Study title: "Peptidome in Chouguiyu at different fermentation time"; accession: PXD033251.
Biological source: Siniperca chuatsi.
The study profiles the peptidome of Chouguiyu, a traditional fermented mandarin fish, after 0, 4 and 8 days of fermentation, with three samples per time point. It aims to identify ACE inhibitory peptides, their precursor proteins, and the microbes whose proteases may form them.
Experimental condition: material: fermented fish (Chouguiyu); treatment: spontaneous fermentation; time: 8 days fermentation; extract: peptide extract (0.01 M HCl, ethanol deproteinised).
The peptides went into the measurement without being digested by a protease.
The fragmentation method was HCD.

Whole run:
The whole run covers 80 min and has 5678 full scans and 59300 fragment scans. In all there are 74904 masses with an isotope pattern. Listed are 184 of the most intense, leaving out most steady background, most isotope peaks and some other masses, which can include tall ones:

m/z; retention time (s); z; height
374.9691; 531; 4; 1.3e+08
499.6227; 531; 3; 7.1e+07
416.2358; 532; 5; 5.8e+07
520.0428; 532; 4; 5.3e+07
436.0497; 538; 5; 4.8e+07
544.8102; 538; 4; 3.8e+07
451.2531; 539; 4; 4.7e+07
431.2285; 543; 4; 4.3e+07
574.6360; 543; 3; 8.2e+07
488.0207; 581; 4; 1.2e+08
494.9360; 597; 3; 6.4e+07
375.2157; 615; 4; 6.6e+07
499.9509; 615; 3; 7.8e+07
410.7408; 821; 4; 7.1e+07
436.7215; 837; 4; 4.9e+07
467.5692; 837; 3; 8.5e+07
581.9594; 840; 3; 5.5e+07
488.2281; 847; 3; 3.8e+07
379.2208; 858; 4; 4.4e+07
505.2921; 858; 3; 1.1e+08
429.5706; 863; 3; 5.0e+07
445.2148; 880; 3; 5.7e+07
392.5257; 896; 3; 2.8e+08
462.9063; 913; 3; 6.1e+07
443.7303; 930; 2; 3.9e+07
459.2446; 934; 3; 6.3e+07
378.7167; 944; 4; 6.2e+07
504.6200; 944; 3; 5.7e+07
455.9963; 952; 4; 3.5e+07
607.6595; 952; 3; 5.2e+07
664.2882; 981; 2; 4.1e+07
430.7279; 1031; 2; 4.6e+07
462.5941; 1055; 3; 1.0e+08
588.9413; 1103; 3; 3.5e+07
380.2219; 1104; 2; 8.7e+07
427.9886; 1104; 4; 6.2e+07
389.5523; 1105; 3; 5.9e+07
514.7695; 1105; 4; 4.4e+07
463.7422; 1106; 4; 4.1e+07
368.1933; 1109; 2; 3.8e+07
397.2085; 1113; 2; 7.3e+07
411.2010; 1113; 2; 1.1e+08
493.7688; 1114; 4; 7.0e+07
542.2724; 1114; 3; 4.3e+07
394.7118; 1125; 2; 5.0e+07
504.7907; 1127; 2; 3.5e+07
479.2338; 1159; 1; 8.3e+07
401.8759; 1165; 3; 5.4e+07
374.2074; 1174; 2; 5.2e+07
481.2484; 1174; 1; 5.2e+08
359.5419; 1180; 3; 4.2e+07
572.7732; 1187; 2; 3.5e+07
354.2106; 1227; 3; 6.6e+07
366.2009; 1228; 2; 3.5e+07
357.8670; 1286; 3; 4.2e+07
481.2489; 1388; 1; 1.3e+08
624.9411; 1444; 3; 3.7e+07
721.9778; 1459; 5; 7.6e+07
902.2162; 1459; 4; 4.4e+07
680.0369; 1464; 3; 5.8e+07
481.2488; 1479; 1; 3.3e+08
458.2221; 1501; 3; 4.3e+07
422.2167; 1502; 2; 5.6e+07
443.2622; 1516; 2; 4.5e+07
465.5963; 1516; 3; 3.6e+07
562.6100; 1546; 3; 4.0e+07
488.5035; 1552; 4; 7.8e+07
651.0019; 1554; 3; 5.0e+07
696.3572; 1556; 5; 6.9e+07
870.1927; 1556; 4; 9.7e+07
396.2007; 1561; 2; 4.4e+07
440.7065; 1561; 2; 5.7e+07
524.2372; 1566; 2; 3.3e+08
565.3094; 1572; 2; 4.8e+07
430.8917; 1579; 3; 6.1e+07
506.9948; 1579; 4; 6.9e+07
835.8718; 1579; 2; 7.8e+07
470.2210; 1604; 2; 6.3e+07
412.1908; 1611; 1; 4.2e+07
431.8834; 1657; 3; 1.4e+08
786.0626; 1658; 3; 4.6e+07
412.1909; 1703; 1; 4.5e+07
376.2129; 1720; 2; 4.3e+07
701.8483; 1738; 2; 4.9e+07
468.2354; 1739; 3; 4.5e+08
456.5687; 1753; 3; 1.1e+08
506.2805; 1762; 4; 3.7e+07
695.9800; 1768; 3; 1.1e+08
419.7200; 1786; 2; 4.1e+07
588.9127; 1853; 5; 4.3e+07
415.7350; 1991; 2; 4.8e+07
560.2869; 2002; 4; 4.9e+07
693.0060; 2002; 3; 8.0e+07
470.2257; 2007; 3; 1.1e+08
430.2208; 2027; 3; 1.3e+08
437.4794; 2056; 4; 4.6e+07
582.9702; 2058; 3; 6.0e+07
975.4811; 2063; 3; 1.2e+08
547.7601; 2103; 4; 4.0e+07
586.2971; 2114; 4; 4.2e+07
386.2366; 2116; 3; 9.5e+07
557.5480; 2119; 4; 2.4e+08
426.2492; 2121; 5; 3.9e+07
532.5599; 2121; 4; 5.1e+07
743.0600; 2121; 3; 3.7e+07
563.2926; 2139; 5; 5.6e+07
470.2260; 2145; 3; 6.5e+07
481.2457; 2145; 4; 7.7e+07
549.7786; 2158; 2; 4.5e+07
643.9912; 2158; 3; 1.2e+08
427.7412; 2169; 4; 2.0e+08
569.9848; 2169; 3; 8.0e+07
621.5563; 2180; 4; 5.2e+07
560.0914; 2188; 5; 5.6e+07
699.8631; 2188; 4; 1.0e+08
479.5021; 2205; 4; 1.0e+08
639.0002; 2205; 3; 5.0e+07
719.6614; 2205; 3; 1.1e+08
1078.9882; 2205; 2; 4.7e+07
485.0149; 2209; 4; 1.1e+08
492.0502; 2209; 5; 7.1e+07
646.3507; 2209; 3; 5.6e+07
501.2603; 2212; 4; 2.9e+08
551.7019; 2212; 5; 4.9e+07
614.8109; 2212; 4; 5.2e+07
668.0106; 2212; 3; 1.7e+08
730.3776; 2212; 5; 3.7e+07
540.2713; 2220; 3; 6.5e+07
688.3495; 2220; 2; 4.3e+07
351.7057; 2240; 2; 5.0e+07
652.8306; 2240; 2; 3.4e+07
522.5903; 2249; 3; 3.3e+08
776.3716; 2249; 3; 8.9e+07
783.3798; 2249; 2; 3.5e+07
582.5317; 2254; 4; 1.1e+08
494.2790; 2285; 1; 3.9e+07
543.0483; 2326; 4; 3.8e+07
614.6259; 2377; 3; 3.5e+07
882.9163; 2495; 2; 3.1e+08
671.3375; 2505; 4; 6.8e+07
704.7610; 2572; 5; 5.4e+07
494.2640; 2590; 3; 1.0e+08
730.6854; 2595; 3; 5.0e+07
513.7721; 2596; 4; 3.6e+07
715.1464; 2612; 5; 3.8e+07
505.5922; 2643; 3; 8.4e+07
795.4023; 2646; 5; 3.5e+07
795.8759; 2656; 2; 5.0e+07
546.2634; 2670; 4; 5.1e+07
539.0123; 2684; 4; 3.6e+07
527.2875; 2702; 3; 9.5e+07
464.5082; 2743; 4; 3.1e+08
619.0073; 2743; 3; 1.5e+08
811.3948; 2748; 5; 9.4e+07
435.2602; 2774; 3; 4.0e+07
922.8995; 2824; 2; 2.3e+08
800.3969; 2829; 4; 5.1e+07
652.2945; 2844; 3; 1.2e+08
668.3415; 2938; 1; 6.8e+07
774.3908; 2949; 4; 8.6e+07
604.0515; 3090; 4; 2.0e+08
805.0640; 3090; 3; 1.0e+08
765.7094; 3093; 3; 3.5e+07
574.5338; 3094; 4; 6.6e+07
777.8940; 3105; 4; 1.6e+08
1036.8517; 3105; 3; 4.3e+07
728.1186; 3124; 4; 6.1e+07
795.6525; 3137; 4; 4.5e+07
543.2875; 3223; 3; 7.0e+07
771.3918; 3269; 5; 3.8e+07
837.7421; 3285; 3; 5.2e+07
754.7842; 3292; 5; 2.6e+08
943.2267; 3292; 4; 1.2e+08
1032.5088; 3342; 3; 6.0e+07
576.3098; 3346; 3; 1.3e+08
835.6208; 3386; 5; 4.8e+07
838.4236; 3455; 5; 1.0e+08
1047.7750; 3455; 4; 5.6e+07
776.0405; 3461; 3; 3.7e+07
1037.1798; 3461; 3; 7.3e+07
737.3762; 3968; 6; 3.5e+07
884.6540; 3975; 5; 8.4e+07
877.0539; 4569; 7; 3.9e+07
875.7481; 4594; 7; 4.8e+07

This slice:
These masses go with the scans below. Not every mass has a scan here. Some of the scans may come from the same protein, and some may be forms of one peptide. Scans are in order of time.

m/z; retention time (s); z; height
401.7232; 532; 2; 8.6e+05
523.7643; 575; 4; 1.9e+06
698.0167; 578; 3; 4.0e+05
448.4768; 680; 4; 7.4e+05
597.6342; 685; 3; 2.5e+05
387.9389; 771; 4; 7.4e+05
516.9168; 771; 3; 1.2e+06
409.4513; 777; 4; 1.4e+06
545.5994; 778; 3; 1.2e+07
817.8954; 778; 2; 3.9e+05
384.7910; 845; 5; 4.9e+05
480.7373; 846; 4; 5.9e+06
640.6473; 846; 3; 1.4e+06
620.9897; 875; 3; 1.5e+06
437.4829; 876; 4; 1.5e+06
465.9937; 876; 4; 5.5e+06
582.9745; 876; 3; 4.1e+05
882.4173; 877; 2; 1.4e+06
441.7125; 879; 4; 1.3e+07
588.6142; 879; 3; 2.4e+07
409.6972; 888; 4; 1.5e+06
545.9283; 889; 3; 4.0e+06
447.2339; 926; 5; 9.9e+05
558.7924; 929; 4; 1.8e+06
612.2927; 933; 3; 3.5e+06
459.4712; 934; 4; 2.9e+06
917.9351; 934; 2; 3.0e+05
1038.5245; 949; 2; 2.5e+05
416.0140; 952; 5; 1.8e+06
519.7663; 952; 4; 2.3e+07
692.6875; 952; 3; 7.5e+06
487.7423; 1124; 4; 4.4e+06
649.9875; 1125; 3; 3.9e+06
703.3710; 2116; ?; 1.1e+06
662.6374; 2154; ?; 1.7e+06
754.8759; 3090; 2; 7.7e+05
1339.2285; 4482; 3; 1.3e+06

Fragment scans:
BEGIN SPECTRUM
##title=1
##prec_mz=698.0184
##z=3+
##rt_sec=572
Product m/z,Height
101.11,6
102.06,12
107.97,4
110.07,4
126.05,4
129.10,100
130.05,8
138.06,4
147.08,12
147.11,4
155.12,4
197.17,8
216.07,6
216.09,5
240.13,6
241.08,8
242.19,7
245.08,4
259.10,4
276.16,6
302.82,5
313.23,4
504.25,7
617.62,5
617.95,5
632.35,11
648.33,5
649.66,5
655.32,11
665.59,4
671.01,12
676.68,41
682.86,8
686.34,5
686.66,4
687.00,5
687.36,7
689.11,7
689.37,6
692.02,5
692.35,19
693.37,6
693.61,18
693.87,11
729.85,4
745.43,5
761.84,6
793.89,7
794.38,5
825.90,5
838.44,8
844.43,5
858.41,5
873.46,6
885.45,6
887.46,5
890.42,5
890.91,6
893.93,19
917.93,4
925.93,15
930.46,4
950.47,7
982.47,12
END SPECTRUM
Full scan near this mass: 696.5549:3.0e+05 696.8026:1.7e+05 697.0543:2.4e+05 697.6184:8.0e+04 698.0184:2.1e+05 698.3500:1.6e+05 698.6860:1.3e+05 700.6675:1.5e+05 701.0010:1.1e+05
Top hit: KLAEKDEEM(ox)EQIKRNSQ
Estimated confidence: high, 99%
From: Fast skeletal muscle myosin heavy chain isoform 3 (G0YU50, Siniperca chuatsi)
Fragment assignments:
101.11 → a(1)
102.06 → immonium E
130.05 → y(1)-NH3
147.08 → y(1)
242.19 → b(2)
313.23 → b(3)
504.25 → y(4)
617.62 → y(15)+++
632.35 → y(5)
655.32 → y(16)+++
676.68 → precursor-CH4SO+++
692.02 → precursor-H2O+++
692.35 → precursor-NH3+++
729.85 → y(12)-CH4SO++
745.43 → y(6)
761.84 → y(12)++
793.89 → y(13)-CH4SO++
825.90 → y(13)++
858.41 → y(14)-CH4SO++
890.42 → y(14)++
893.93 → y(15)-CH4SO++
925.93 → y(15)++
982.47 → y(16)++

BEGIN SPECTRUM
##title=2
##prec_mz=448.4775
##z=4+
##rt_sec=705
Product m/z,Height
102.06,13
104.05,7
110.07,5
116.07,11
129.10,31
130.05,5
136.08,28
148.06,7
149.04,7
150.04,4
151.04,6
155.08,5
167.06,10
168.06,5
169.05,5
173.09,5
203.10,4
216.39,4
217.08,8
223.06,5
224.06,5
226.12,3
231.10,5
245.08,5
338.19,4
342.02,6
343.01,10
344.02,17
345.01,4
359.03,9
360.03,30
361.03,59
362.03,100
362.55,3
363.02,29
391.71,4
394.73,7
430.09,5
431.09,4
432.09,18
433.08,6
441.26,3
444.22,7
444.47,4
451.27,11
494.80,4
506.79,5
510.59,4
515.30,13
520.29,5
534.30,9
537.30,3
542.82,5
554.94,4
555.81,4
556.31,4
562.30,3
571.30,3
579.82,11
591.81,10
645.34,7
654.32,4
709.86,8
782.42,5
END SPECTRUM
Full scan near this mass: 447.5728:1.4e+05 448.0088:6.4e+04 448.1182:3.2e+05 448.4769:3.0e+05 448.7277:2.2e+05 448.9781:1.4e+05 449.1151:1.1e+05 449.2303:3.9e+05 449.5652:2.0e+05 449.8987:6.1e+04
Top hit: KDEEMEQIKRNSQR
Estimated confidence: fairly high, 90%
From: Fast skeletal muscle myosin heavy chain isoform 3 (G0YU50, Siniperca chuatsi)
Fragment assignments:
102.06 → immonium E
104.05 → immonium M
226.12 → b(2)-H2O
394.73 → y(6)++
444.22 → precursor-NH3++++
444.47 → precursor-NH3++++ iso1
451.27 → y(7)++
506.79 → y(8)-NH3++
515.30 → y(8)++
554.94 → y(13)+++
571.30 → y(9)-NH3++
579.82 → y(9)++
645.34 → y(10)++
709.86 → y(11)++

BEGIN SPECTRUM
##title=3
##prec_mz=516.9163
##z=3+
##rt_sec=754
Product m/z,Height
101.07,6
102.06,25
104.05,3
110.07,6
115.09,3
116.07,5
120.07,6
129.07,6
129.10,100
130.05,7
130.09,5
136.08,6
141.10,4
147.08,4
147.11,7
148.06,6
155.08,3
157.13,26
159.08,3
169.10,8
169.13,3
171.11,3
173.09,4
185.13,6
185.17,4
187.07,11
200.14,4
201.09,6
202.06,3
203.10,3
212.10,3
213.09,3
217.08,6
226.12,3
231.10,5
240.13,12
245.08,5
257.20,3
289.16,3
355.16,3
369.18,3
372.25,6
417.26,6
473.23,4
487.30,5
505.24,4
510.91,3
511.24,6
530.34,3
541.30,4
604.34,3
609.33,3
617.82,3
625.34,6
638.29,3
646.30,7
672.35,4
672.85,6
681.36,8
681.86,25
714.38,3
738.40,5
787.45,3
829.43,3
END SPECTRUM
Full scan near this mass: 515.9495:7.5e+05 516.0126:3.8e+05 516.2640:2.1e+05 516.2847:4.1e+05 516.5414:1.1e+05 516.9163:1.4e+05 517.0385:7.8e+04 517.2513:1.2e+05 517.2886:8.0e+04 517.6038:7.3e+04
Top hit: EKDEEMEQIKRN
Estimated confidence: fairly high, 90%
From: Fast skeletal muscle myosin heavy chain isoform 3 (G0YU50, Siniperca chuatsi)
Fragment assignments:
101.07 → immonium Q
102.06 → a(1)
104.05 → immonium M
240.13 → b(2)-H2O
289.16 → y(2)
355.16 → b(3)-H2O
417.26 → y(3)
510.91 → precursor-H2O+++
511.24 → precursor-NH3+++
530.34 → y(4)
646.30 → y(10)++
787.45 → y(6)

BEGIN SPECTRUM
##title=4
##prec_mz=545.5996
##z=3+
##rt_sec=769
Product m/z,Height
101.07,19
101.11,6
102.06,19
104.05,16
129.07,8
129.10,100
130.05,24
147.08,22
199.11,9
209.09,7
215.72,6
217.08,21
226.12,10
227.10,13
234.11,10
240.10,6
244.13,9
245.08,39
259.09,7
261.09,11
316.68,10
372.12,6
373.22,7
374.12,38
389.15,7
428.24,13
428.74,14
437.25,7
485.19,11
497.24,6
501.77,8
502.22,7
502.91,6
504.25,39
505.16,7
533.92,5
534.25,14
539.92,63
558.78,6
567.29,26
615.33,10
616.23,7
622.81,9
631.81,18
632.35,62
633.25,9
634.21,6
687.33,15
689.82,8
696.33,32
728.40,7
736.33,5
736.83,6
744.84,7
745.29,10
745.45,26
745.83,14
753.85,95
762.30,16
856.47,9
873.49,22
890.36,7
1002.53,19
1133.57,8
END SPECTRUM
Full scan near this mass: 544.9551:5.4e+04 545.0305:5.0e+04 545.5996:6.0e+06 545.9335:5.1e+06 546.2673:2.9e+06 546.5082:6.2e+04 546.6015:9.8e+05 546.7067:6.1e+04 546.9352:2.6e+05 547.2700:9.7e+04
Against scan 2, this peptide measures about 156.10 Da lighter. Moved by the same mass, divided by the ion's charge: scan 2's y(6)++ to 316.68 (y(5)++ here), y(7)++ to 373.22 (y(6)++ here), y(8)++ to 437.25 (y(7)++ here), y(9)++ to 501.77 (y(8)++ here), y(10)++ to 567.29 (y(9)++ here).
Top hit: KDEEMEQIKRNSQ
Estimated confidence: high, 99%
From: Fast skeletal muscle myosin heavy chain isoform 3 (G0YU50, Siniperca chuatsi)
Fragment assignments:
101.07 → immonium Q
101.11 → a(1)
102.06 → immonium E
104.05 → immonium M
129.07 → y(1)-H2O
130.05 → y(1)-NH3
147.08 → y(1)
217.08 → y(2)-NH3
226.12 → b(2)-H2O
227.10 → b(2)-NH3
234.11 → y(2)
244.13 → b(2)
245.08 → internal-DE
259.09 → internal-EE
261.09 → internal-EM
316.68 → y(5)++
373.22 → y(6)++
374.12 → internal-DEE
389.15 → internal-MEQ
428.24 → y(7)-H2O++
428.74 → y(7)-NH3++
437.25 → y(7)++
485.19 → b(4)-NH3
501.77 → y(8)++
502.22 → b(4)
504.25 → y(4)
505.16 → internal-DEEM
539.92 → precursor-NH3+++
558.78 → y(9)-NH3++
567.29 → y(9)++
616.23 → b(5)-NH3
622.81 → y(10)-H2O++
631.81 → y(10)++
632.35 → y(5)
633.25 → b(5)
687.33 → y(11)-H2O++
696.33 → y(11)++
728.40 → y(6)-NH3
753.85 → y(12)++
762.30 → b(6)
856.47 → y(7)-NH3
873.49 → y(7)
890.36 → b(7)
1002.53 → y(8)
1133.57 → y(9)

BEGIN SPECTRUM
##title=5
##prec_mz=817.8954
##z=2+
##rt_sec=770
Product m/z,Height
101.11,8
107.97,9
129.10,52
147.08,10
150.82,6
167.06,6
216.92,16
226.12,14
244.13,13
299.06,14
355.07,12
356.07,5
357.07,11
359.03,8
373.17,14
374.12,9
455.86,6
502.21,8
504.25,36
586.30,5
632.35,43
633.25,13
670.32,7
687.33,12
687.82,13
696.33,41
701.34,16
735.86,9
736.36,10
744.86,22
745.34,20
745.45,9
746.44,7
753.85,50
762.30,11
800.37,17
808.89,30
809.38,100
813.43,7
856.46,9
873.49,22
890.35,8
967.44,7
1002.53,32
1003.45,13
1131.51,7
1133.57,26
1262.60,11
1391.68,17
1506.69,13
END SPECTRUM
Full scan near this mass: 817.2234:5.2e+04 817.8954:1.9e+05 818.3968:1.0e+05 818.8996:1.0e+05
The same neutral mass as scan 4, at another charge and at about the same time. Recurring here: scan 4's y(1), y(4), y(5), y(7), y(8), y(9), y(11)++ and y(12)++.
Top hit: KDEEMEQIKRNSQ
Estimated confidence: high, 99%
From: Fast skeletal muscle myosin heavy chain isoform 3 (G0YU50, Siniperca chuatsi)
Fragment assignments:
101.11 → a(1)
147.08 → y(1)
226.12 → b(2)-H2O
244.13 → b(2)
373.17 → b(3)
374.12 → internal-DEE
502.21 → b(4)
504.25 → y(4)
632.35 → y(5)
633.25 → b(5)
687.33 → y(11)-H2O++
687.82 → y(11)-NH3++
696.33 → y(11)++
701.34 → b(11)++
735.86 → b(12)-H2O++
736.36 → b(12)-H2O++ iso1
744.86 → b(12)++
745.34 → y(12)-NH3++
753.85 → y(12)++
762.30 → b(6)
808.89 → precursor-H2O++
809.38 → precursor-NH3++
856.46 → y(7)-NH3
873.49 → y(7)
890.35 → b(7)
1002.53 → y(8)
1003.45 → b(8)
1133.57 → y(9)
1262.60 → y(10)
1391.68 → y(11)
1506.69 → y(12)

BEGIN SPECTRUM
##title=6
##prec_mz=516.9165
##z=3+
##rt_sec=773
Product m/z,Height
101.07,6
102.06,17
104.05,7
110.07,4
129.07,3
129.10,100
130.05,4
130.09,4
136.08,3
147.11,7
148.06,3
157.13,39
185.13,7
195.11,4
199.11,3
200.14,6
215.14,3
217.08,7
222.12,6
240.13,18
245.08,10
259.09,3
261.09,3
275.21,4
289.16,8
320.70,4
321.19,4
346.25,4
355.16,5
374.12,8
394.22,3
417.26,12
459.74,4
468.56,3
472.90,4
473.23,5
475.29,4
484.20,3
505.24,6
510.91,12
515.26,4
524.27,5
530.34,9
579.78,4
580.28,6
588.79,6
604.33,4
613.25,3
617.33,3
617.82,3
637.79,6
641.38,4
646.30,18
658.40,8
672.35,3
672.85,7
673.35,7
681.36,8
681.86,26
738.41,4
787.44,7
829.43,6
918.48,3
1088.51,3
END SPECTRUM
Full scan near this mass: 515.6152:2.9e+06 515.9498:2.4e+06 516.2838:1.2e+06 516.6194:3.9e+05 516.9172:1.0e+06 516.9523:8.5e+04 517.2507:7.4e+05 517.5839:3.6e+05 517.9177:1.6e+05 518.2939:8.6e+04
Same precursor as scan 3 and at about the same time. Shared peaks include scan 3's y(2), y(3), y(4), y(6) and y(10)++.
Top hit: EKDEEMEQIKRN
Estimated confidence: high, 99%
From: Fast skeletal muscle myosin heavy chain isoform 3 (G0YU50, Siniperca chuatsi)
Fragment assignments:
101.07 → immonium Q
102.06 → a(1)
104.05 → immonium M
240.13 → b(2)-H2O
289.16 → y(2)
321.19 → y(5)-NH3++
355.16 → b(3)-H2O
374.12 → internal-DEE
394.22 → y(6)++
417.26 → y(3)
459.74 → y(7)++
484.20 → b(4)-H2O
510.91 → precursor-H2O+++
515.26 → y(8)-H2O++
524.27 → y(8)++
530.34 → y(4)
579.78 → y(9)-H2O++
580.28 → y(9)-NH3++
588.79 → y(9)++
613.25 → b(5)-H2O
637.79 → y(10)-NH3++
641.38 → y(5)-NH3
646.30 → y(10)++
658.40 → y(5)
787.44 → y(6)
918.48 → y(7)

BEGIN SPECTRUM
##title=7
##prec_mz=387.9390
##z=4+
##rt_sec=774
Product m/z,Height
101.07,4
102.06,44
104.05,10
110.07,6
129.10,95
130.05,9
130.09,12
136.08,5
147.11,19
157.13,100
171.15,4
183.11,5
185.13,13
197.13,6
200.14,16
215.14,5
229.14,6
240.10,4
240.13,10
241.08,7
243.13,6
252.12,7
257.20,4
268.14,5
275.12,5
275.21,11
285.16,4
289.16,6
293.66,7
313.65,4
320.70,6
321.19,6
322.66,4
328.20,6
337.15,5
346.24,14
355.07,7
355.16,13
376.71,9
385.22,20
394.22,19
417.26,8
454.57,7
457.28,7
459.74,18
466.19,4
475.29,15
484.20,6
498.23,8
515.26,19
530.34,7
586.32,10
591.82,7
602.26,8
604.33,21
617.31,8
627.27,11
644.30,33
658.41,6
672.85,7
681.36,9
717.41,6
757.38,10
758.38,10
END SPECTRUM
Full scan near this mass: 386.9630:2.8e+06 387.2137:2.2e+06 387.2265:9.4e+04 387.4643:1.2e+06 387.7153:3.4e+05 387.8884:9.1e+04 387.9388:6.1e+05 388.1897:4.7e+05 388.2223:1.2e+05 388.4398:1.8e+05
Same neutral mass as scan 3, at another charge and at about the same time. Shared peaks include scan 3's y(2), y(3) and y(4).
Top hit: EKDEEMEQIKRN
Estimated confidence: high, 99%
From: Fast skeletal muscle myosin heavy chain isoform 3 (G0YU50, Siniperca chuatsi)
Fragment assignments:
101.07 → immonium Q
102.06 → a(1)
104.05 → immonium M
240.13 → b(2)-H2O
289.16 → y(2)
321.19 → y(5)-NH3++
355.16 → b(3)-H2O
385.22 → y(6)-H2O++
394.22 → y(6)++
417.26 → y(3)
459.74 → y(7)++
484.20 → b(4)-H2O
515.26 → y(8)-H2O++
530.34 → y(4)
658.41 → y(5)

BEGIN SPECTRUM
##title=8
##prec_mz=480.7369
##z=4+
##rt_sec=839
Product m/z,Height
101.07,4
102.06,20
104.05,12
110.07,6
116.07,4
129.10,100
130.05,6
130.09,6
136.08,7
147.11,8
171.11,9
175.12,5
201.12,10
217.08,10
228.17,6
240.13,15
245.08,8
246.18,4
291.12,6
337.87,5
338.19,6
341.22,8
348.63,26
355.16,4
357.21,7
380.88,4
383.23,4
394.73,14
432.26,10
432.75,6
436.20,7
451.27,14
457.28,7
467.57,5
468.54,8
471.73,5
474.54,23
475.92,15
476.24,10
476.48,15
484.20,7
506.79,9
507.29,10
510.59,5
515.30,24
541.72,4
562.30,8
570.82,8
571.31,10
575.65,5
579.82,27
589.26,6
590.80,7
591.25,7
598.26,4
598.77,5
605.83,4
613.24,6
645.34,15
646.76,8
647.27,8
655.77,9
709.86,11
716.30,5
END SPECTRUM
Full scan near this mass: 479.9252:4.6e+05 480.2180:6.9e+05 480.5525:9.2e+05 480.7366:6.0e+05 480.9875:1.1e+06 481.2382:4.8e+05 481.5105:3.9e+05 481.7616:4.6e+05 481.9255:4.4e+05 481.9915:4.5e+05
Relative to scan 2, the neutral mass is about 129.04 Da heavier. Recurring here: scan 2's y(6)++, y(7)++, y(8)++, y(9)++, y(10)++ and y(11)++.
Top hit: EKDEEMEQIKRNSQR
Estimated confidence: high, 99%
From: Fast skeletal muscle myosin heavy chain isoform 3 (G0YU50, Siniperca chuatsi)
Fragment assignments:
101.07 → immonium Q
102.06 → a(1)
104.05 → immonium M
175.12 → y(1)
240.13 → b(2)-H2O
355.16 → b(3)-H2O
394.73 → y(6)++
451.27 → y(7)++
476.24 → precursor-H2O++++
476.48 → precursor-NH3++++
484.20 → b(4)-H2O
506.79 → y(8)-NH3++
507.29 → y(8)-NH3++ iso1
515.30 → y(8)++
570.82 → y(9)-H2O++
571.31 → y(9)-NH3++
579.82 → y(9)++
613.24 → b(5)-H2O
645.34 → y(10)++
709.86 → y(11)++

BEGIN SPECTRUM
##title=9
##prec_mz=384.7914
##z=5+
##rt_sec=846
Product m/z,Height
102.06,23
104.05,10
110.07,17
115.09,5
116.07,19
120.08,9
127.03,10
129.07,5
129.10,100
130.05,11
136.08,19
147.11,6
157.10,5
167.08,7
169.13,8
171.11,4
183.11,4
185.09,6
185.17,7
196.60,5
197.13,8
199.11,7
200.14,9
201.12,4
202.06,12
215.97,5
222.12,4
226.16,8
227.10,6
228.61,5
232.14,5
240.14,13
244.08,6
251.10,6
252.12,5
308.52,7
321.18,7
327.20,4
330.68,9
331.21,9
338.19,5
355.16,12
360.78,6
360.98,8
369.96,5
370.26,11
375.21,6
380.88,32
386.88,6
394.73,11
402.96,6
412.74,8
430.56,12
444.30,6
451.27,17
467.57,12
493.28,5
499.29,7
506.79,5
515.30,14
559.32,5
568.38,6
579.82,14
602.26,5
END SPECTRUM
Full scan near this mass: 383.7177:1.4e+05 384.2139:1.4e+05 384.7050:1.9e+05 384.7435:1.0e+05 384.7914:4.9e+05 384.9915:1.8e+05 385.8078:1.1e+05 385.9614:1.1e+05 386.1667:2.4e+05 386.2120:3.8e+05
Same neutral mass as scan 8, at another charge and at about the same time. Shared peaks include that scan's y(6)++, y(7)++, y(8)++ and y(9)++.
Top hit: EKDEEMEQIKRNSQR
Estimated confidence: fairly high, 90%
From: Fast skeletal muscle myosin heavy chain isoform 3 (G0YU50, Siniperca chuatsi)
Fragment assignments:
102.06 → a(1)
104.05 → immonium M
240.14 → b(2)-H2O
330.68 → y(5)++
355.16 → b(3)-H2O
386.88 → y(9)+++
394.73 → y(6)++
430.56 → y(10)+++
451.27 → y(7)++
506.79 → y(8)-NH3++
515.30 → y(8)++
579.82 → y(9)++

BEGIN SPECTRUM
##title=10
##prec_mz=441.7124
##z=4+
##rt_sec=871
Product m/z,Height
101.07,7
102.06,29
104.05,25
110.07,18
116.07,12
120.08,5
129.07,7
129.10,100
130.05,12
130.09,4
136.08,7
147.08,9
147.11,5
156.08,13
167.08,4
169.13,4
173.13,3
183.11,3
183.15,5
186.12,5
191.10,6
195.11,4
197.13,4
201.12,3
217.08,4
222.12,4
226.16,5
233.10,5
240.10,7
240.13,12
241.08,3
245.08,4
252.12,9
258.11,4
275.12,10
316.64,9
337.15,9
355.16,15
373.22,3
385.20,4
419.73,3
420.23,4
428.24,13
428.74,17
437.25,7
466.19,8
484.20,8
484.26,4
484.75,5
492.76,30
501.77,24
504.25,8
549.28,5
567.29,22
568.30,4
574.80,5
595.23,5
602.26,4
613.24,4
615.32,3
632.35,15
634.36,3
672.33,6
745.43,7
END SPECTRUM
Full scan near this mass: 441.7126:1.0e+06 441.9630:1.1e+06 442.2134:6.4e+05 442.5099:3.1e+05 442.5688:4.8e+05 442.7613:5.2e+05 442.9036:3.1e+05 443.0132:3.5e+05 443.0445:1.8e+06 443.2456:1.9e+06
Compared with scan 4, this peptide measures about 129.04 Da heavier. The peaks in common include scan 4's y(1), y(4), y(5), y(6)++, y(7)++, y(8)++ and y(9)++.
Top hit: EKDEEMEQIKRNSQ
Estimated confidence: high, 99%
From: Fast skeletal muscle myosin heavy chain isoform 3 (G0YU50, Siniperca chuatsi)
Fragment assignments:
101.07 → immonium Q
102.06 → a(1)
104.05 → immonium M
129.07 → y(1)-H2O
130.05 → y(1)-NH3
147.08 → y(1)
217.08 → y(2)-NH3
240.10 → internal-EQ-H2O
240.13 → b(2)-H2O
245.08 → internal-DE
258.11 → internal-EQ
355.16 → b(3)-H2O
373.22 → y(6)++
428.24 → y(7)-H2O++
428.74 → y(7)-NH3++
437.25 → y(7)++
484.20 → b(4)-H2O
492.76 → y(8)-H2O++
501.77 → y(8)++
504.25 → y(4)
567.29 → y(9)++
613.24 → b(5)-H2O
615.32 → y(5)-NH3
632.35 → y(5)
745.43 → y(6)

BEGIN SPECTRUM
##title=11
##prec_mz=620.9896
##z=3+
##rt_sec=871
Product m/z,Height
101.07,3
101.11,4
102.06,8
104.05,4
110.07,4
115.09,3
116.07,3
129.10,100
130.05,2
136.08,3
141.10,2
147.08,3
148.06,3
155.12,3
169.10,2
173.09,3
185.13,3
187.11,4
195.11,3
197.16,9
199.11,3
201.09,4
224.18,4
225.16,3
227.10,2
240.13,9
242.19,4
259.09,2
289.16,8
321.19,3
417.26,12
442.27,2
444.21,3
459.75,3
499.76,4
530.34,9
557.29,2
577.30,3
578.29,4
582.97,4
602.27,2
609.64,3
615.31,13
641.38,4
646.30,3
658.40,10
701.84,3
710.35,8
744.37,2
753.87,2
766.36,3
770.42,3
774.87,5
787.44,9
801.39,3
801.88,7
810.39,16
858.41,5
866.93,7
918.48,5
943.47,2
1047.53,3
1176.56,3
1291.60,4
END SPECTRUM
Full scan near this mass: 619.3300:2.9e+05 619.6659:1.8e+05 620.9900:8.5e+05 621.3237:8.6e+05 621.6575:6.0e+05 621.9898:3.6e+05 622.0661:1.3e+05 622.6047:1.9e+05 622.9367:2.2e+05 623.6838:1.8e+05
Against scan 6, the neutral mass is about 312.22 Da heavier. The peaks in common include scan 6's y(2), y(3), y(4), y(5), y(6), y(7), y(7)++ and y(10)++.
Top hit: KLAEKDEEMEQIKRN
Estimated confidence: high, 99%
From: Fast skeletal muscle myosin heavy chain isoform 3 (G0YU50, Siniperca chuatsi)
Fragment assignments:
101.07 → immonium Q
101.11 → a(1)
102.06 → immonium E
104.05 → immonium M
173.09 → internal-AE-CO
185.13 → internal-LA
201.09 → internal-AE
224.18 → b(2)-H2O
225.16 → b(2)-NH3
242.19 → b(2)
259.09 → internal-EE
289.16 → y(2)
321.19 → y(5)-NH3++
417.26 → y(3)
442.27 → b(4)
444.21 → internal-AEKD
459.75 → y(7)++
530.34 → y(4)
578.29 → y(14)+++
615.31 → precursor-NH3+++
641.38 → y(5)-NH3
646.30 → y(10)++
658.40 → y(5)
701.84 → y(11)-NH3++
710.35 → y(11)++
766.36 → y(12)-NH3++
770.42 → y(6)-NH3
774.87 → y(12)++
787.44 → y(6)
801.39 → y(13)-H2O++
801.88 → y(13)-NH3++
810.39 → y(13)++
858.41 → y(14)-NH3++
866.93 → y(14)++
918.48 → y(7)
943.47 → b(8)
1047.53 → y(8)
1176.56 → y(9)
1291.60 → y(10)

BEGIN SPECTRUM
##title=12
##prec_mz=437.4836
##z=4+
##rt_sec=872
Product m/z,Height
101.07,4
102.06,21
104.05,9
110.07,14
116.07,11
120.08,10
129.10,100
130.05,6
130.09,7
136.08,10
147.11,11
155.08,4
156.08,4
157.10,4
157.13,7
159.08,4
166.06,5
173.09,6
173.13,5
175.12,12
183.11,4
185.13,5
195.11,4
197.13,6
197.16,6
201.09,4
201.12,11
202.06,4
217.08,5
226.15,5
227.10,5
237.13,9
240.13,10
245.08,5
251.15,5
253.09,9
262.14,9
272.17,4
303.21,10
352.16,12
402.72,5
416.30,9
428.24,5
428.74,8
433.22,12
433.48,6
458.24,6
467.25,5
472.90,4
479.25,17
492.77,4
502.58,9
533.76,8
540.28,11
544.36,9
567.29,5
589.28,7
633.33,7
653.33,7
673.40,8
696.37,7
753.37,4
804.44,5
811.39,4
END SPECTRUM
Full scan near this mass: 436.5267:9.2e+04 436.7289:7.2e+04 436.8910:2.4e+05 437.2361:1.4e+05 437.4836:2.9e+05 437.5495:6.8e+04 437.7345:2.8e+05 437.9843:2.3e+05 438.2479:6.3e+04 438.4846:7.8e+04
Compared with scan 11, the neutral mass is about 114.04 Da lighter. Moved by the same mass: scan 11's y(2) to 175.12 (y(1) here), y(3) to 303.21 (y(2) here), y(4) to 416.30 (y(3) here), y(5) to 544.36 (y(4) here), y(6) to 673.40 (y(5) here).
Top hit: KLAEKDEEMEQIKR
Estimated confidence: high, 99%
From: Fast skeletal muscle myosin heavy chain isoform 3 (G0YU50, Siniperca chuatsi)
Fragment assignments:
101.07 → immonium Q
102.06 → immonium E
104.05 → immonium M
175.12 → y(1)
303.21 → y(2)
402.72 → y(6)++
416.30 → y(3)
433.22 → precursor-NH3++++
433.48 → precursor-NH3++++ iso1
458.24 → y(7)-H2O++
467.25 → y(7)++
502.58 → y(12)+++
540.28 → y(13)+++
544.36 → y(4)
589.28 → y(9)++
653.33 → y(10)++
673.40 → y(5)
753.37 → y(12)++
804.44 → y(6)

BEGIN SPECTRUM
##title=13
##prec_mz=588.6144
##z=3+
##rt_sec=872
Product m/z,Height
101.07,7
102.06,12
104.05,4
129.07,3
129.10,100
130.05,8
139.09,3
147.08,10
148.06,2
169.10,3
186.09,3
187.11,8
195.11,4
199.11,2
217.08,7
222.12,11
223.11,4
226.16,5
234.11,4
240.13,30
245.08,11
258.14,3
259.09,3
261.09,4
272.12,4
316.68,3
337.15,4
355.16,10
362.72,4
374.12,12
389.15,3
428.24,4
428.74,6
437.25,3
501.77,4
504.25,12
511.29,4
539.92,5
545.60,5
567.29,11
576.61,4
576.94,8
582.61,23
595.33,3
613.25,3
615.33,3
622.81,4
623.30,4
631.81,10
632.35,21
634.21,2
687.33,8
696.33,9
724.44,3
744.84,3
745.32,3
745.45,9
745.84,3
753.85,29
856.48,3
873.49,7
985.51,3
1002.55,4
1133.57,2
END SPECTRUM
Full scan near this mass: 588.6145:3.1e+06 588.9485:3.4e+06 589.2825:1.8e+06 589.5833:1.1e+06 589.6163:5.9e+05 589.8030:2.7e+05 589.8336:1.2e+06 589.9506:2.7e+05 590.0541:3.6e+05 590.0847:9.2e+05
The same neutral mass as scan 10, in a different charge state and at about the same time. Shared peaks include scan 10's y(1), y(4), y(5), y(7)++, y(8)++ and y(9)++.
Top hit: EKDEEMEQIKRNSQ
Estimated confidence: high, 99%
From: Fast skeletal muscle myosin heavy chain isoform 3 (G0YU50, Siniperca chuatsi)
Fragment assignments:
101.07 → immonium Q
102.06 → a(1)
104.05 → immonium M
129.07 → y(1)-H2O
130.05 → y(1)-NH3
147.08 → y(1)
217.08 → y(2)-NH3
234.11 → y(2)
240.13 → b(2)-H2O
245.08 → internal-DE
258.14 → b(2)
259.09 → internal-EE
261.09 → internal-EM
316.68 → y(5)++
355.16 → b(3)-H2O
374.12 → internal-DEE
389.15 → internal-MEQ
428.24 → y(7)-H2O++
428.74 → y(7)-NH3++
437.25 → y(7)++
501.77 → y(8)++
504.25 → y(4)
545.60 → y(13)+++
567.29 → y(9)++
582.61 → precursor-H2O+++
613.25 → b(5)-H2O
622.81 → y(10)-H2O++
623.30 → y(10)-NH3++
631.81 → y(10)++
632.35 → y(5)
687.33 → y(11)-H2O++
696.33 → y(11)++
744.84 → y(12)-H2O++
753.85 → y(12)++
873.49 → y(7)
985.51 → y(8)-NH3
1133.57 → y(9)

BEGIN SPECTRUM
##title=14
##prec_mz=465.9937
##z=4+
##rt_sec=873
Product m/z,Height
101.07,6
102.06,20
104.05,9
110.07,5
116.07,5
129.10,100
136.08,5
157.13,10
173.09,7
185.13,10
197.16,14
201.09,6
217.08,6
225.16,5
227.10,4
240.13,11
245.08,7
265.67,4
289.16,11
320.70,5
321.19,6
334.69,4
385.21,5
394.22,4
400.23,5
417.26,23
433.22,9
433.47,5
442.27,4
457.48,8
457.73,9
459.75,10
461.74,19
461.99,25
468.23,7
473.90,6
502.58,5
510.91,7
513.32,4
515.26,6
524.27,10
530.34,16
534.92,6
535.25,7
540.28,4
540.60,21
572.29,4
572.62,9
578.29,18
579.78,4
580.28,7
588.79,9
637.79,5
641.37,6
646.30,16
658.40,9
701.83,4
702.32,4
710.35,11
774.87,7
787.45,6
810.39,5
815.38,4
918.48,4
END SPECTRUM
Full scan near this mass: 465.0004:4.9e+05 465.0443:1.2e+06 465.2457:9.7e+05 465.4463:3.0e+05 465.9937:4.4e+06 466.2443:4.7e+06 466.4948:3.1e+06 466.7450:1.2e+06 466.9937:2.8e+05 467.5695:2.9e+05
The same neutral mass as scan 11, at another charge and at about the same time. Recurring here: scan 11's y(6), y(7), y(7)++, y(10)++, y(11)++, y(12)++, y(13)++ and y(14)+++.
Top hit: KLAEKDEEMEQIKRN
Estimated confidence: high, 99%
From: Fast skeletal muscle myosin heavy chain isoform 3 (G0YU50, Siniperca chuatsi)
Fragment assignments:
101.07 → immonium Q
102.06 → immonium E
104.05 → immonium M
157.13 → internal-LA-CO
173.09 → internal-AE-CO
185.13 → internal-LA
201.09 → internal-AE
217.08 → internal-DE-CO
225.16 → b(2)-NH3
245.08 → internal-DE
265.67 → y(4)++
289.16 → y(2)
321.19 → y(5)-NH3++
334.69 → b(6)-NH3++
385.21 → y(6)-H2O++
394.22 → y(6)++
400.23 → y(3)-NH3
417.26 → y(3)
442.27 → b(4)
459.75 → y(7)++
461.74 → precursor-NH3++++
461.99 → precursor-NH3++++ iso1
473.90 → y(11)+++
513.32 → y(4)-NH3
515.26 → y(8)-H2O++
524.27 → y(8)++
530.34 → y(4)
540.60 → y(13)+++
578.29 → y(14)+++
579.78 → y(9)-H2O++
580.28 → y(9)-NH3++
588.79 → y(9)++
637.79 → y(10)-NH3++
641.37 → y(5)-NH3
646.30 → y(10)++
658.40 → y(5)
701.83 → y(11)-NH3++
710.35 → y(11)++
774.87 → y(12)++
787.45 → y(6)
810.39 → y(13)++
918.48 → y(7)

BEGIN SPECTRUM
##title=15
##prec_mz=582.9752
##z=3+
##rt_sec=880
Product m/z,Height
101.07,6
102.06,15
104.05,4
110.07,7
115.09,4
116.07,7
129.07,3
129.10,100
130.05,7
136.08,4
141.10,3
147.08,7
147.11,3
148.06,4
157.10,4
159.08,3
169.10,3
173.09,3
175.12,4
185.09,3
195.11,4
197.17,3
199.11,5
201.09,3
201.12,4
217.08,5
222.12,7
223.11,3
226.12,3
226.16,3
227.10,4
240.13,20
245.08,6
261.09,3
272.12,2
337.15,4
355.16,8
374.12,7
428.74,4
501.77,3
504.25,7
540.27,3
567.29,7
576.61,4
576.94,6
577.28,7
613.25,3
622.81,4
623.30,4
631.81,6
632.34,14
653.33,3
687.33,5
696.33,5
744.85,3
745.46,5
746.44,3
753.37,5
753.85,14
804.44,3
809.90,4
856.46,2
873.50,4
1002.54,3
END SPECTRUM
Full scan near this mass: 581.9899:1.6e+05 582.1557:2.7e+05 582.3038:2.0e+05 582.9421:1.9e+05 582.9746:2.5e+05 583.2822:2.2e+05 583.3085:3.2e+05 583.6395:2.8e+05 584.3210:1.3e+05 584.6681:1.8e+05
The same neutral mass as scan 12, at another charge and at about the same time. Shared peaks include that scan's y(1), y(6), y(10)++ and y(12)++.
Top hit: KLAEKDEEMEQIKR
Estimated confidence: fairly high, 90%
From: Fast skeletal muscle myosin heavy chain isoform 3 (G0YU50, Siniperca chuatsi)
Fragment assignments:
101.07 → immonium Q
102.06 → immonium E
104.05 → immonium M
175.12 → y(1)
653.33 → y(10)++
744.85 → y(12)-NH3++
753.37 → y(12)++
804.44 → y(6)
809.90 → y(13)++

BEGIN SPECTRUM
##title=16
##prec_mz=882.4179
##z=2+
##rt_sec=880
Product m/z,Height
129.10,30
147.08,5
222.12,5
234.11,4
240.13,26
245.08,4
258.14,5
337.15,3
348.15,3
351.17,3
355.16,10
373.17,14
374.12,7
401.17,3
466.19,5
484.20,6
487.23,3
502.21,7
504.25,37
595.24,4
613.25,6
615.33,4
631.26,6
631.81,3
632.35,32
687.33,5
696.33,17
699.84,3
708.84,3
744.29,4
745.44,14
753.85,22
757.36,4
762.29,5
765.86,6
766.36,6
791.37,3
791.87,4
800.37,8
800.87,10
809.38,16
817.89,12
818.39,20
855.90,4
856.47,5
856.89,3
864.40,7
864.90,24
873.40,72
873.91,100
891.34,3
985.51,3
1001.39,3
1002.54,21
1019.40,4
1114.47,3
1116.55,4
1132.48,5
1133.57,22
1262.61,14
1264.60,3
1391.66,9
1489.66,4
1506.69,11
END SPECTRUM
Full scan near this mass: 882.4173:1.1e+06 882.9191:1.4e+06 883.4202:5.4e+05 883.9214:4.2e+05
The same neutral mass as scan 13, at another charge and at about the same time. Recurring here: that scan's y(1), y(2), y(4), y(5), y(9), y(10)++, y(11)++ and y(12)++.
Top hit: EKDEEMEQIKRNSQ
Estimated confidence: high, 99%
From: Fast skeletal muscle myosin heavy chain isoform 3 (G0YU50, Siniperca chuatsi)
Fragment assignments:
147.08 → y(1)
234.11 → y(2)
240.13 → b(2)-H2O
245.08 → internal-DE
258.14 → b(2)
348.15 → y(3)
355.16 → b(3)-H2O
373.17 → b(3)
374.12 → internal-DEE
484.20 → b(4)-H2O
487.23 → y(4)-NH3
502.21 → b(4)
504.25 → y(4)
613.25 → b(5)-H2O
631.26 → b(5)
631.81 → y(10)++
632.35 → y(5)
687.33 → y(11)-H2O++
696.33 → y(11)++
699.84 → b(11)-H2O++
708.84 → b(11)++
744.29 → b(6)-H2O
753.85 → y(12)++
762.29 → b(6)
765.86 → b(12)++
766.36 → b(12)++ iso1
800.37 → b(13)-H2O++
800.87 → b(13)-NH3++
809.38 → b(13)++
817.89 → y(13)++
818.39 → y(13)++ iso1
873.40 → precursor-H2O++
873.91 → precursor-NH3++
891.34 → b(7)
985.51 → y(8)-NH3
1001.39 → b(8)-H2O
1002.54 → y(8)
1019.40 → b(8)
1114.47 → b(9)-H2O
1116.55 → y(9)-NH3
1132.48 → b(9)
1133.57 → y(9)
1262.61 → y(10)
1391.66 → y(11)
1489.66 → y(12)-NH3
1506.69 → y(12)

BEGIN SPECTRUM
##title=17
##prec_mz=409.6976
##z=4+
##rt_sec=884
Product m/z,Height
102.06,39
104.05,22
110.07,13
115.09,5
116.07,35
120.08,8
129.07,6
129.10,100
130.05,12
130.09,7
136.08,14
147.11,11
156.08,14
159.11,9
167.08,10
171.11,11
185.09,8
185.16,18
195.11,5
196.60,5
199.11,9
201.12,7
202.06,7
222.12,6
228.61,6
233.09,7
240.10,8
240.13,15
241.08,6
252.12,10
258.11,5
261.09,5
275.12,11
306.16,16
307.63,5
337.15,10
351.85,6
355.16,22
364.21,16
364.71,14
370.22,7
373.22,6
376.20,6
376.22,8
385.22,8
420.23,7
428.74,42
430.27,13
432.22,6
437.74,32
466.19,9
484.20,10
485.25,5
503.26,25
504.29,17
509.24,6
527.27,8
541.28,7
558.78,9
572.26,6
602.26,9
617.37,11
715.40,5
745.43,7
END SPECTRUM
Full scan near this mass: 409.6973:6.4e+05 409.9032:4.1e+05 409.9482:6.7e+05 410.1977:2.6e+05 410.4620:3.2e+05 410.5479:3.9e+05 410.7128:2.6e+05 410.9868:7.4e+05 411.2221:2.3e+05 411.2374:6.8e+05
Relative to scan 6, this peptide measures about 87.03 Da heavier. Moved by the same mass, divided by the ion's charge: that scan's y(2) to 376.20 (y(3) here), y(3) to 504.29 (y(4) here), y(4) to 617.37 (y(5) here), y(5) to 745.43 (y(6) here), y(6)++ to 437.74 (y(7)++ here).
Top hit: EKDEEMEQIKRNS
Estimated confidence: high, 99%
From: Fast skeletal muscle myosin heavy chain isoform 3 (G0YU50, Siniperca chuatsi)
Fragment assignments:
102.06 → a(1)
104.05 → immonium M
240.13 → b(2)-H2O
355.16 → b(3)-H2O
364.21 → y(6)-H2O++
364.71 → y(6)-NH3++
373.22 → y(6)++
376.20 → y(3)
428.74 → y(7)-H2O++
437.74 → y(7)++
484.20 → b(4)-H2O
503.26 → y(8)++
504.29 → y(4)
558.78 → y(9)-H2O++
617.37 → y(5)
745.43 → y(6)

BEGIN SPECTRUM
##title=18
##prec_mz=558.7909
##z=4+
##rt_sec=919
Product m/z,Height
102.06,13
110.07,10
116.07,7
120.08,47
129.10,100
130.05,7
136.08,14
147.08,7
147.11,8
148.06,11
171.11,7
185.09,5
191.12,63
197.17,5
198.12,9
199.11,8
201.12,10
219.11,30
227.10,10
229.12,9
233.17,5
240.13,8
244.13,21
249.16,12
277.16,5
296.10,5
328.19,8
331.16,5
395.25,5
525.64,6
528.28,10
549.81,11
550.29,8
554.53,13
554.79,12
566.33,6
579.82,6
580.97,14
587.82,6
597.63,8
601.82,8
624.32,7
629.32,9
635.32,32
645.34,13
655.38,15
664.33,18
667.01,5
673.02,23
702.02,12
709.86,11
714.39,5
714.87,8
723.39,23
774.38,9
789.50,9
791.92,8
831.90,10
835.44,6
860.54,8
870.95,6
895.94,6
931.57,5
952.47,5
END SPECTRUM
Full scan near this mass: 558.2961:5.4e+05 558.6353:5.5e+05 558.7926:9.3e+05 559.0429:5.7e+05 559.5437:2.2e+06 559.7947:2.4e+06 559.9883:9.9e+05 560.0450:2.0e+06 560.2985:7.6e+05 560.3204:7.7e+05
Against scan 8, the neutral mass is about 312.22 Da heavier. The peaks in common include that scan's y(9)++, y(10)++ and y(11)++.
Top hit: KLAEKDEEMEQIKRNSQR
Estimated confidence: fairly high, 90%
From: Fast skeletal muscle myosin heavy chain isoform 3 (G0YU50, Siniperca chuatsi)
Fragment assignments:
102.06 → immonium E
554.53 → precursor-NH3++++
554.79 → precursor-NH3++++ iso1
579.82 → y(9)++
597.63 → y(14)+++
645.34 → y(10)++
664.33 → y(16)+++
702.02 → y(17)+++
709.86 → y(11)++
774.38 → y(12)++
831.90 → y(13)++
895.94 → y(14)++

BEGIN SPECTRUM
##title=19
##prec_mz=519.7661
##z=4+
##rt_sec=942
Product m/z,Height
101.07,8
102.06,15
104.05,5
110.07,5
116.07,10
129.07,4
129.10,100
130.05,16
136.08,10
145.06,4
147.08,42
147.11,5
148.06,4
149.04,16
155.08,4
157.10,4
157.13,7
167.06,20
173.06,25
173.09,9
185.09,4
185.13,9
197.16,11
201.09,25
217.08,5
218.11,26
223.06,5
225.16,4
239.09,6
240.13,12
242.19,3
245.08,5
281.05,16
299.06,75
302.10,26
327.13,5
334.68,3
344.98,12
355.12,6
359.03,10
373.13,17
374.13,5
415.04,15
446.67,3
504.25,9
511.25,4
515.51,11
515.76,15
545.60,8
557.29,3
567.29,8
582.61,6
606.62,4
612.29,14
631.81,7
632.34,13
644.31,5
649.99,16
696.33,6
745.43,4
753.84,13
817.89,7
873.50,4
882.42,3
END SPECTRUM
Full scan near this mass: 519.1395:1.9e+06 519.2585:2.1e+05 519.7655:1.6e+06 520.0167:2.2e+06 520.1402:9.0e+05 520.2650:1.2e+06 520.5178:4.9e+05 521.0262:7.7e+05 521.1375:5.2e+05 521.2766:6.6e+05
Against scan 1, the neutral mass is about 16.00 Da lighter. Shared peaks include scan 1's b(2), y(1), y(4), y(5) and y(6). Moved by the same mass, divided by the ion's charge: that scan's y(12)++ to 753.84, y(13)++ to 817.89, y(14)++ to 882.42, y(15)+++ to 612.29, y(16)+++ to 649.99.
Top hit: KLAEKDEEMEQIKRNSQ
Estimated confidence: high, 99%
From: Fast skeletal muscle myosin heavy chain isoform 3 (G0YU50, Siniperca chuatsi)
Fragment assignments:
101.07 → immonium Q
102.06 → immonium E
104.05 → immonium M
129.07 → y(1)-H2O
130.05 → y(1)-NH3
147.08 → y(1)
217.08 → y(2)-NH3
225.16 → b(2)-NH3
242.19 → b(2)
334.68 → b(6)-NH3++
504.25 → y(4)
515.51 → precursor-NH3++++
515.76 → precursor-NH3++++ iso1
545.60 → y(13)+++
567.29 → y(9)++
612.29 → y(15)+++
631.81 → y(10)++
632.34 → y(5)
649.99 → y(16)+++
696.33 → y(11)++
745.43 → y(6)
753.84 → y(12)++
817.89 → y(13)++
882.42 → y(14)++

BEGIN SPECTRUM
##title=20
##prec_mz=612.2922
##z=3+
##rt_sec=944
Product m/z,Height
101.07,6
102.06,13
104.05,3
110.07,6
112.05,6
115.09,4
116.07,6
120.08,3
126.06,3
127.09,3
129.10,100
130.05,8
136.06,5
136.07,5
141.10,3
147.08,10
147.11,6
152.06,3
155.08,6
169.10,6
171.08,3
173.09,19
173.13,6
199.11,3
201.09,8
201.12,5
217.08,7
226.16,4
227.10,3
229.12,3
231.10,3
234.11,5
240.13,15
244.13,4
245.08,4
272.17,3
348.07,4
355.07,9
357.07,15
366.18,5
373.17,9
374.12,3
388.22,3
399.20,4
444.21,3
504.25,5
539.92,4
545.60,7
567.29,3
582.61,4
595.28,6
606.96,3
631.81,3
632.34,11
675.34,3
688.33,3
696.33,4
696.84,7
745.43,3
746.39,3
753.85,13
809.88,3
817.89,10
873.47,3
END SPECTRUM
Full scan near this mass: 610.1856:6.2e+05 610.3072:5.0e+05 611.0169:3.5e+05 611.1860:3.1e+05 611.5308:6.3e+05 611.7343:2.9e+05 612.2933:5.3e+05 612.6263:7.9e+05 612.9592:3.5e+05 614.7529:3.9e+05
Against scan 13, the neutral mass is about 71.03 Da heavier. Shared peaks include scan 13's y(1), y(2), y(4), y(9)++, y(10)++, y(11)++, y(12)++ and y(13)+++.
Top hit: AEKDEEMEQIKRNSQ
Estimated confidence: high, 99%
From: Fast skeletal muscle myosin heavy chain isoform 3 (G0YU50, Siniperca chuatsi)
Fragment assignments:
101.07 → immonium Q
102.06 → immonium E
104.05 → immonium M
130.05 → y(1)-NH3
147.08 → y(1)
173.09 → a(2)
201.09 → b(2)
217.08 → y(2)-NH3
234.11 → y(2)
373.17 → internal-EKD
374.12 → internal-DEE
444.21 → b(4)
504.25 → y(4)
545.60 → y(13)+++
567.29 → y(9)++
631.81 → y(10)++
696.33 → y(11)++
745.43 → y(6)
753.85 → y(12)++
817.89 → y(13)++

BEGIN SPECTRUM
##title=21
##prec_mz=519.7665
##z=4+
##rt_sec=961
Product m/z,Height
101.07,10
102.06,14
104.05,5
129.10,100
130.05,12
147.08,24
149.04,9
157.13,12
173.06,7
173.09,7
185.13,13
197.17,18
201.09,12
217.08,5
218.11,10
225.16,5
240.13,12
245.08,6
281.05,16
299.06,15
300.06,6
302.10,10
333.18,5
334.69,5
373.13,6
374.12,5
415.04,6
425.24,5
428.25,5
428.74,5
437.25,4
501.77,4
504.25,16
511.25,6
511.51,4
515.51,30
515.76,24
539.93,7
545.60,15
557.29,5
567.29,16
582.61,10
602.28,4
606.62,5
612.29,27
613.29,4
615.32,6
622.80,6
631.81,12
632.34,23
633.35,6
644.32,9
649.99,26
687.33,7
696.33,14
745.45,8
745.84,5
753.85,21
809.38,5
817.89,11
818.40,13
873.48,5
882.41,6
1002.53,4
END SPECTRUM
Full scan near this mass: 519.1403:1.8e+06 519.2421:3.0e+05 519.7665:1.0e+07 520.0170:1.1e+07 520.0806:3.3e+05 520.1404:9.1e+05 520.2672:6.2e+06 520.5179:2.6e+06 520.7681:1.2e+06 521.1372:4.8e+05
The same precursor as scan 19 and at about the same time. Recurring here: that scan's y(10)++, y(11)++, y(12)++, y(13)++, y(13)+++, y(14)++, y(15)+++ and y(16)+++.
Top hit: KLAEKDEEMEQIKRNSQ
Estimated confidence: high, 99%
From: Fast skeletal muscle myosin heavy chain isoform 3 (G0YU50, Siniperca chuatsi)
Fragment assignments:
101.07 → immonium Q
102.06 → immonium E
104.05 → immonium M
130.05 → y(1)-NH3
147.08 → y(1)
157.13 → internal-LA-CO
173.09 → internal-AE-CO
185.13 → internal-LA
201.09 → internal-AE
217.08 → y(2)-NH3
225.16 → b(2)-NH3
245.08 → internal-DE
334.69 → b(6)-NH3++
374.12 → internal-DEE
425.24 → b(4)-NH3
428.25 → y(7)-H2O++
428.74 → y(7)-NH3++
437.25 → y(7)++
501.77 → y(8)++
504.25 → y(4)
515.51 → precursor-NH3++++
515.76 → precursor-NH3++++ iso1
545.60 → y(13)+++
567.29 → y(9)++
602.28 → b(10)++
612.29 → y(15)+++
615.32 → y(5)-NH3
622.80 → y(10)-H2O++
631.81 → y(10)++
632.34 → y(5)
649.99 → y(16)+++
687.33 → y(11)-H2O++
696.33 → y(11)++
753.85 → y(12)++
809.38 → y(13)-NH3++
817.89 → y(13)++
818.40 → y(13)++ iso1
882.41 → y(14)++
1002.53 → y(8)

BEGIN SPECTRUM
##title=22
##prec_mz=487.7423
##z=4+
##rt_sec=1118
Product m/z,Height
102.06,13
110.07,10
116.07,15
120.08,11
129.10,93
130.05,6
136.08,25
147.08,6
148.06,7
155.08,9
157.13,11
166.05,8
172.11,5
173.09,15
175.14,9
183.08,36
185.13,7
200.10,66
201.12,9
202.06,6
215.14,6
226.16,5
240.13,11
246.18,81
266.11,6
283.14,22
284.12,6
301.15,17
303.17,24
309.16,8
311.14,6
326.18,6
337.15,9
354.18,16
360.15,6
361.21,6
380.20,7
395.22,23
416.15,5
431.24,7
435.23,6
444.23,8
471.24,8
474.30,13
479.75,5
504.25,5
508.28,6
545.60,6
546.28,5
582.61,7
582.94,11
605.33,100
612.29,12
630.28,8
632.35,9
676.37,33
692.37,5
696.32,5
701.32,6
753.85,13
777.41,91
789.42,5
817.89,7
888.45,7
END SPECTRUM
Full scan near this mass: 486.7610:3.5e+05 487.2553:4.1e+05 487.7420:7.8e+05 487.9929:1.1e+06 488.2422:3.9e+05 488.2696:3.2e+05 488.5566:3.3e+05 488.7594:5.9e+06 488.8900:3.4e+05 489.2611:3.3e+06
Relative to scan 20, the neutral mass is about 113.09 Da heavier. The peaks in common include that scan's y(1), y(4), y(11)++, y(12)++, y(13)++ and y(13)+++.
Top hit: LAEKDEEMEQIKRNSQ
Estimated confidence: fairly high, 90%
From: Fast skeletal muscle myosin heavy chain isoform 3 (G0YU50, Siniperca chuatsi)
Fragment assignments:
102.06 → immonium E
130.05 → y(1)-NH3
147.08 → y(1)
157.13 → a(2)
185.13 → b(2)
504.25 → y(4)
545.60 → y(13)+++
612.29 → y(15)+++
632.35 → y(5)
696.32 → y(11)++
753.85 → y(12)++
817.89 → y(13)++

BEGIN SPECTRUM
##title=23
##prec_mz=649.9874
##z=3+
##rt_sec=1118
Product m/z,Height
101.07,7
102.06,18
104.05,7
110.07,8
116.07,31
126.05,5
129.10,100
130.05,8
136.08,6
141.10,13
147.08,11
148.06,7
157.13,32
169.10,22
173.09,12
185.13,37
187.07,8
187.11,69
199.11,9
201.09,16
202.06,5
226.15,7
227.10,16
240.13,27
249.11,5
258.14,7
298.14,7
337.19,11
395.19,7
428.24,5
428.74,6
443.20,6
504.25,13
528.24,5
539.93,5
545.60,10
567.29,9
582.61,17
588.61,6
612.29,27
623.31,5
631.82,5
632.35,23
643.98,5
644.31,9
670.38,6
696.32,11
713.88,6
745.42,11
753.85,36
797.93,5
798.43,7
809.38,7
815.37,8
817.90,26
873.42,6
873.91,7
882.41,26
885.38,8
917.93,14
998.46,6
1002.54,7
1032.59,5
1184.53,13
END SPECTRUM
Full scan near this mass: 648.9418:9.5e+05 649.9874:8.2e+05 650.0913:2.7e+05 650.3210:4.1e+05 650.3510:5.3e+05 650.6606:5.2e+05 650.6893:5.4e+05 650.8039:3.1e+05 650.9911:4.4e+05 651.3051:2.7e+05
The same neutral mass as scan 22, in a different charge state and at about the same time. Shared peaks include that scan's y(1), y(4), y(5), y(11)++, y(12)++, y(13)++, y(13)+++ and y(15)+++.
Top hit: LAEKDEEMEQIKRNSQ
Estimated confidence: high, 99%
From: Fast skeletal muscle myosin heavy chain isoform 3 (G0YU50, Siniperca chuatsi)
Fragment assignments:
101.07 → immonium Q
102.06 → immonium E
104.05 → immonium M
130.05 → y(1)-NH3
147.08 → y(1)
157.13 → a(2)
185.13 → b(2)
428.24 → y(7)-H2O++
428.74 → y(7)-NH3++
504.25 → y(4)
545.60 → y(13)+++
567.29 → y(9)++
588.61 → y(14)+++
612.29 → y(15)+++
631.82 → y(10)++
632.35 → y(5)
643.98 → precursor-H2O+++
644.31 → precursor-NH3+++
696.32 → y(11)++
745.42 → y(6)
753.85 → y(12)++
809.38 → y(13)-NH3++
815.37 → b(7)
817.90 → y(13)++
873.42 → y(14)-H2O++
873.91 → y(14)-NH3++
882.41 → y(14)++
917.93 → y(15)++
1002.54 → y(8)

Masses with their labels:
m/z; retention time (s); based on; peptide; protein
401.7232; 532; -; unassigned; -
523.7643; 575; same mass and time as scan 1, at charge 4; KLAEKDEEM(ox)EQIKRNSQ; Fast skeletal muscle myosin heavy chain isoform 3 (G0YU50)
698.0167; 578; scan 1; KLAEKDEEM(ox)EQIKRNSQ; Fast skeletal muscle myosin heavy chain isoform 3 (G0YU50)
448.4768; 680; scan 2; KDEEMEQIKRNSQR; Fast skeletal muscle myosin heavy chain isoform 3 (G0YU50)
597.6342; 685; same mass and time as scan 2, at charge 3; KDEEMEQIKRNSQR; Fast skeletal muscle myosin heavy chain isoform 3 (G0YU50)
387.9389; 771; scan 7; EKDEEMEQIKRN; Fast skeletal muscle myosin heavy chain isoform 3 (G0YU50)
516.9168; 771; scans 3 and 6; EKDEEMEQIKRN; Fast skeletal muscle myosin heavy chain isoform 3 (G0YU50)
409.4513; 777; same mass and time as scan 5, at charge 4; KDEEMEQIKRNSQ; Fast skeletal muscle myosin heavy chain isoform 3 (G0YU50)
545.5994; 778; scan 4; KDEEMEQIKRNSQ; Fast skeletal muscle myosin heavy chain isoform 3 (G0YU50)
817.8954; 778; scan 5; KDEEMEQIKRNSQ; Fast skeletal muscle myosin heavy chain isoform 3 (G0YU50)
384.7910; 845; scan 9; EKDEEMEQIKRNSQR; Fast skeletal muscle myosin heavy chain isoform 3 (G0YU50)
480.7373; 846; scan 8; EKDEEMEQIKRNSQR; Fast skeletal muscle myosin heavy chain isoform 3 (G0YU50)
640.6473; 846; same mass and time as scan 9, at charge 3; EKDEEMEQIKRNSQR; Fast skeletal muscle myosin heavy chain isoform 3 (G0YU50)
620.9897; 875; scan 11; KLAEKDEEMEQIKRN; Fast skeletal muscle myosin heavy chain isoform 3 (G0YU50)
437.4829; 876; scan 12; KLAEKDEEMEQIKR; Fast skeletal muscle myosin heavy chain isoform 3 (G0YU50)
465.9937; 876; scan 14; KLAEKDEEMEQIKRN; Fast skeletal muscle myosin heavy chain isoform 3 (G0YU50)
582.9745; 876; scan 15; KLAEKDEEMEQIKR; Fast skeletal muscle myosin heavy chain isoform 3 (G0YU50)
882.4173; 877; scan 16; EKDEEMEQIKRNSQ; Fast skeletal muscle myosin heavy chain isoform 3 (G0YU50)
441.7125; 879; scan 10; EKDEEMEQIKRNSQ; Fast skeletal muscle myosin heavy chain isoform 3 (G0YU50)
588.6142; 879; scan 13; EKDEEMEQIKRNSQ; Fast skeletal muscle myosin heavy chain isoform 3 (G0YU50)
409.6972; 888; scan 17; EKDEEMEQIKRNS; Fast skeletal muscle myosin heavy chain isoform 3 (G0YU50)
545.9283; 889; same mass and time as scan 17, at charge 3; EKDEEMEQIKRNS; Fast skeletal muscle myosin heavy chain isoform 3 (G0YU50)
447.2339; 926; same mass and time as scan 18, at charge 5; KLAEKDEEMEQIKRNSQR; Fast skeletal muscle myosin heavy chain isoform 3 (G0YU50)
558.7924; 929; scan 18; KLAEKDEEMEQIKRNSQR; Fast skeletal muscle myosin heavy chain isoform 3 (G0YU50)
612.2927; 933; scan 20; AEKDEEMEQIKRNSQ; Fast skeletal muscle myosin heavy chain isoform 3 (G0YU50)
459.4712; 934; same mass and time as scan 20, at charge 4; AEKDEEMEQIKRNSQ; Fast skeletal muscle myosin heavy chain isoform 3 (G0YU50)
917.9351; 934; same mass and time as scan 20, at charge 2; AEKDEEMEQIKRNSQ; Fast skeletal muscle myosin heavy chain isoform 3 (G0YU50)
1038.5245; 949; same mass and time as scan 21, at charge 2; KLAEKDEEMEQIKRNSQ; Fast skeletal muscle myosin heavy chain isoform 3 (G0YU50)
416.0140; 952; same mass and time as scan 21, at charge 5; KLAEKDEEMEQIKRNSQ; Fast skeletal muscle myosin heavy chain isoform 3 (G0YU50)
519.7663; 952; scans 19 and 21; KLAEKDEEMEQIKRNSQ; Fast skeletal muscle myosin heavy chain isoform 3 (G0YU50)
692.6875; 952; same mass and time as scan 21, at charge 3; KLAEKDEEMEQIKRNSQ; Fast skeletal muscle myosin heavy chain isoform 3 (G0YU50)
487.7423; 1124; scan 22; LAEKDEEMEQIKRNSQ; Fast skeletal muscle myosin heavy chain isoform 3 (G0YU50)
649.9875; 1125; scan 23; LAEKDEEMEQIKRNSQ; Fast skeletal muscle myosin heavy chain isoform 3 (G0YU50)
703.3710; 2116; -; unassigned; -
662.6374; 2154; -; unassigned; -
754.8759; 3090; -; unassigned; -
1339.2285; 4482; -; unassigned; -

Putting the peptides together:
- Scans 1, 2, 3, 4, 5, 6, 7, 8, 9, 10, 11, 12, 13, 14, 15, 16, 17, 18, 19, 20, 21, 22 and 23: 12 peptides of Fast skeletal muscle myosin heavy chain isoform 3 (G0YU50, Siniperca chuatsi). These scans cover residues 1578-1595 of its 1937 residues.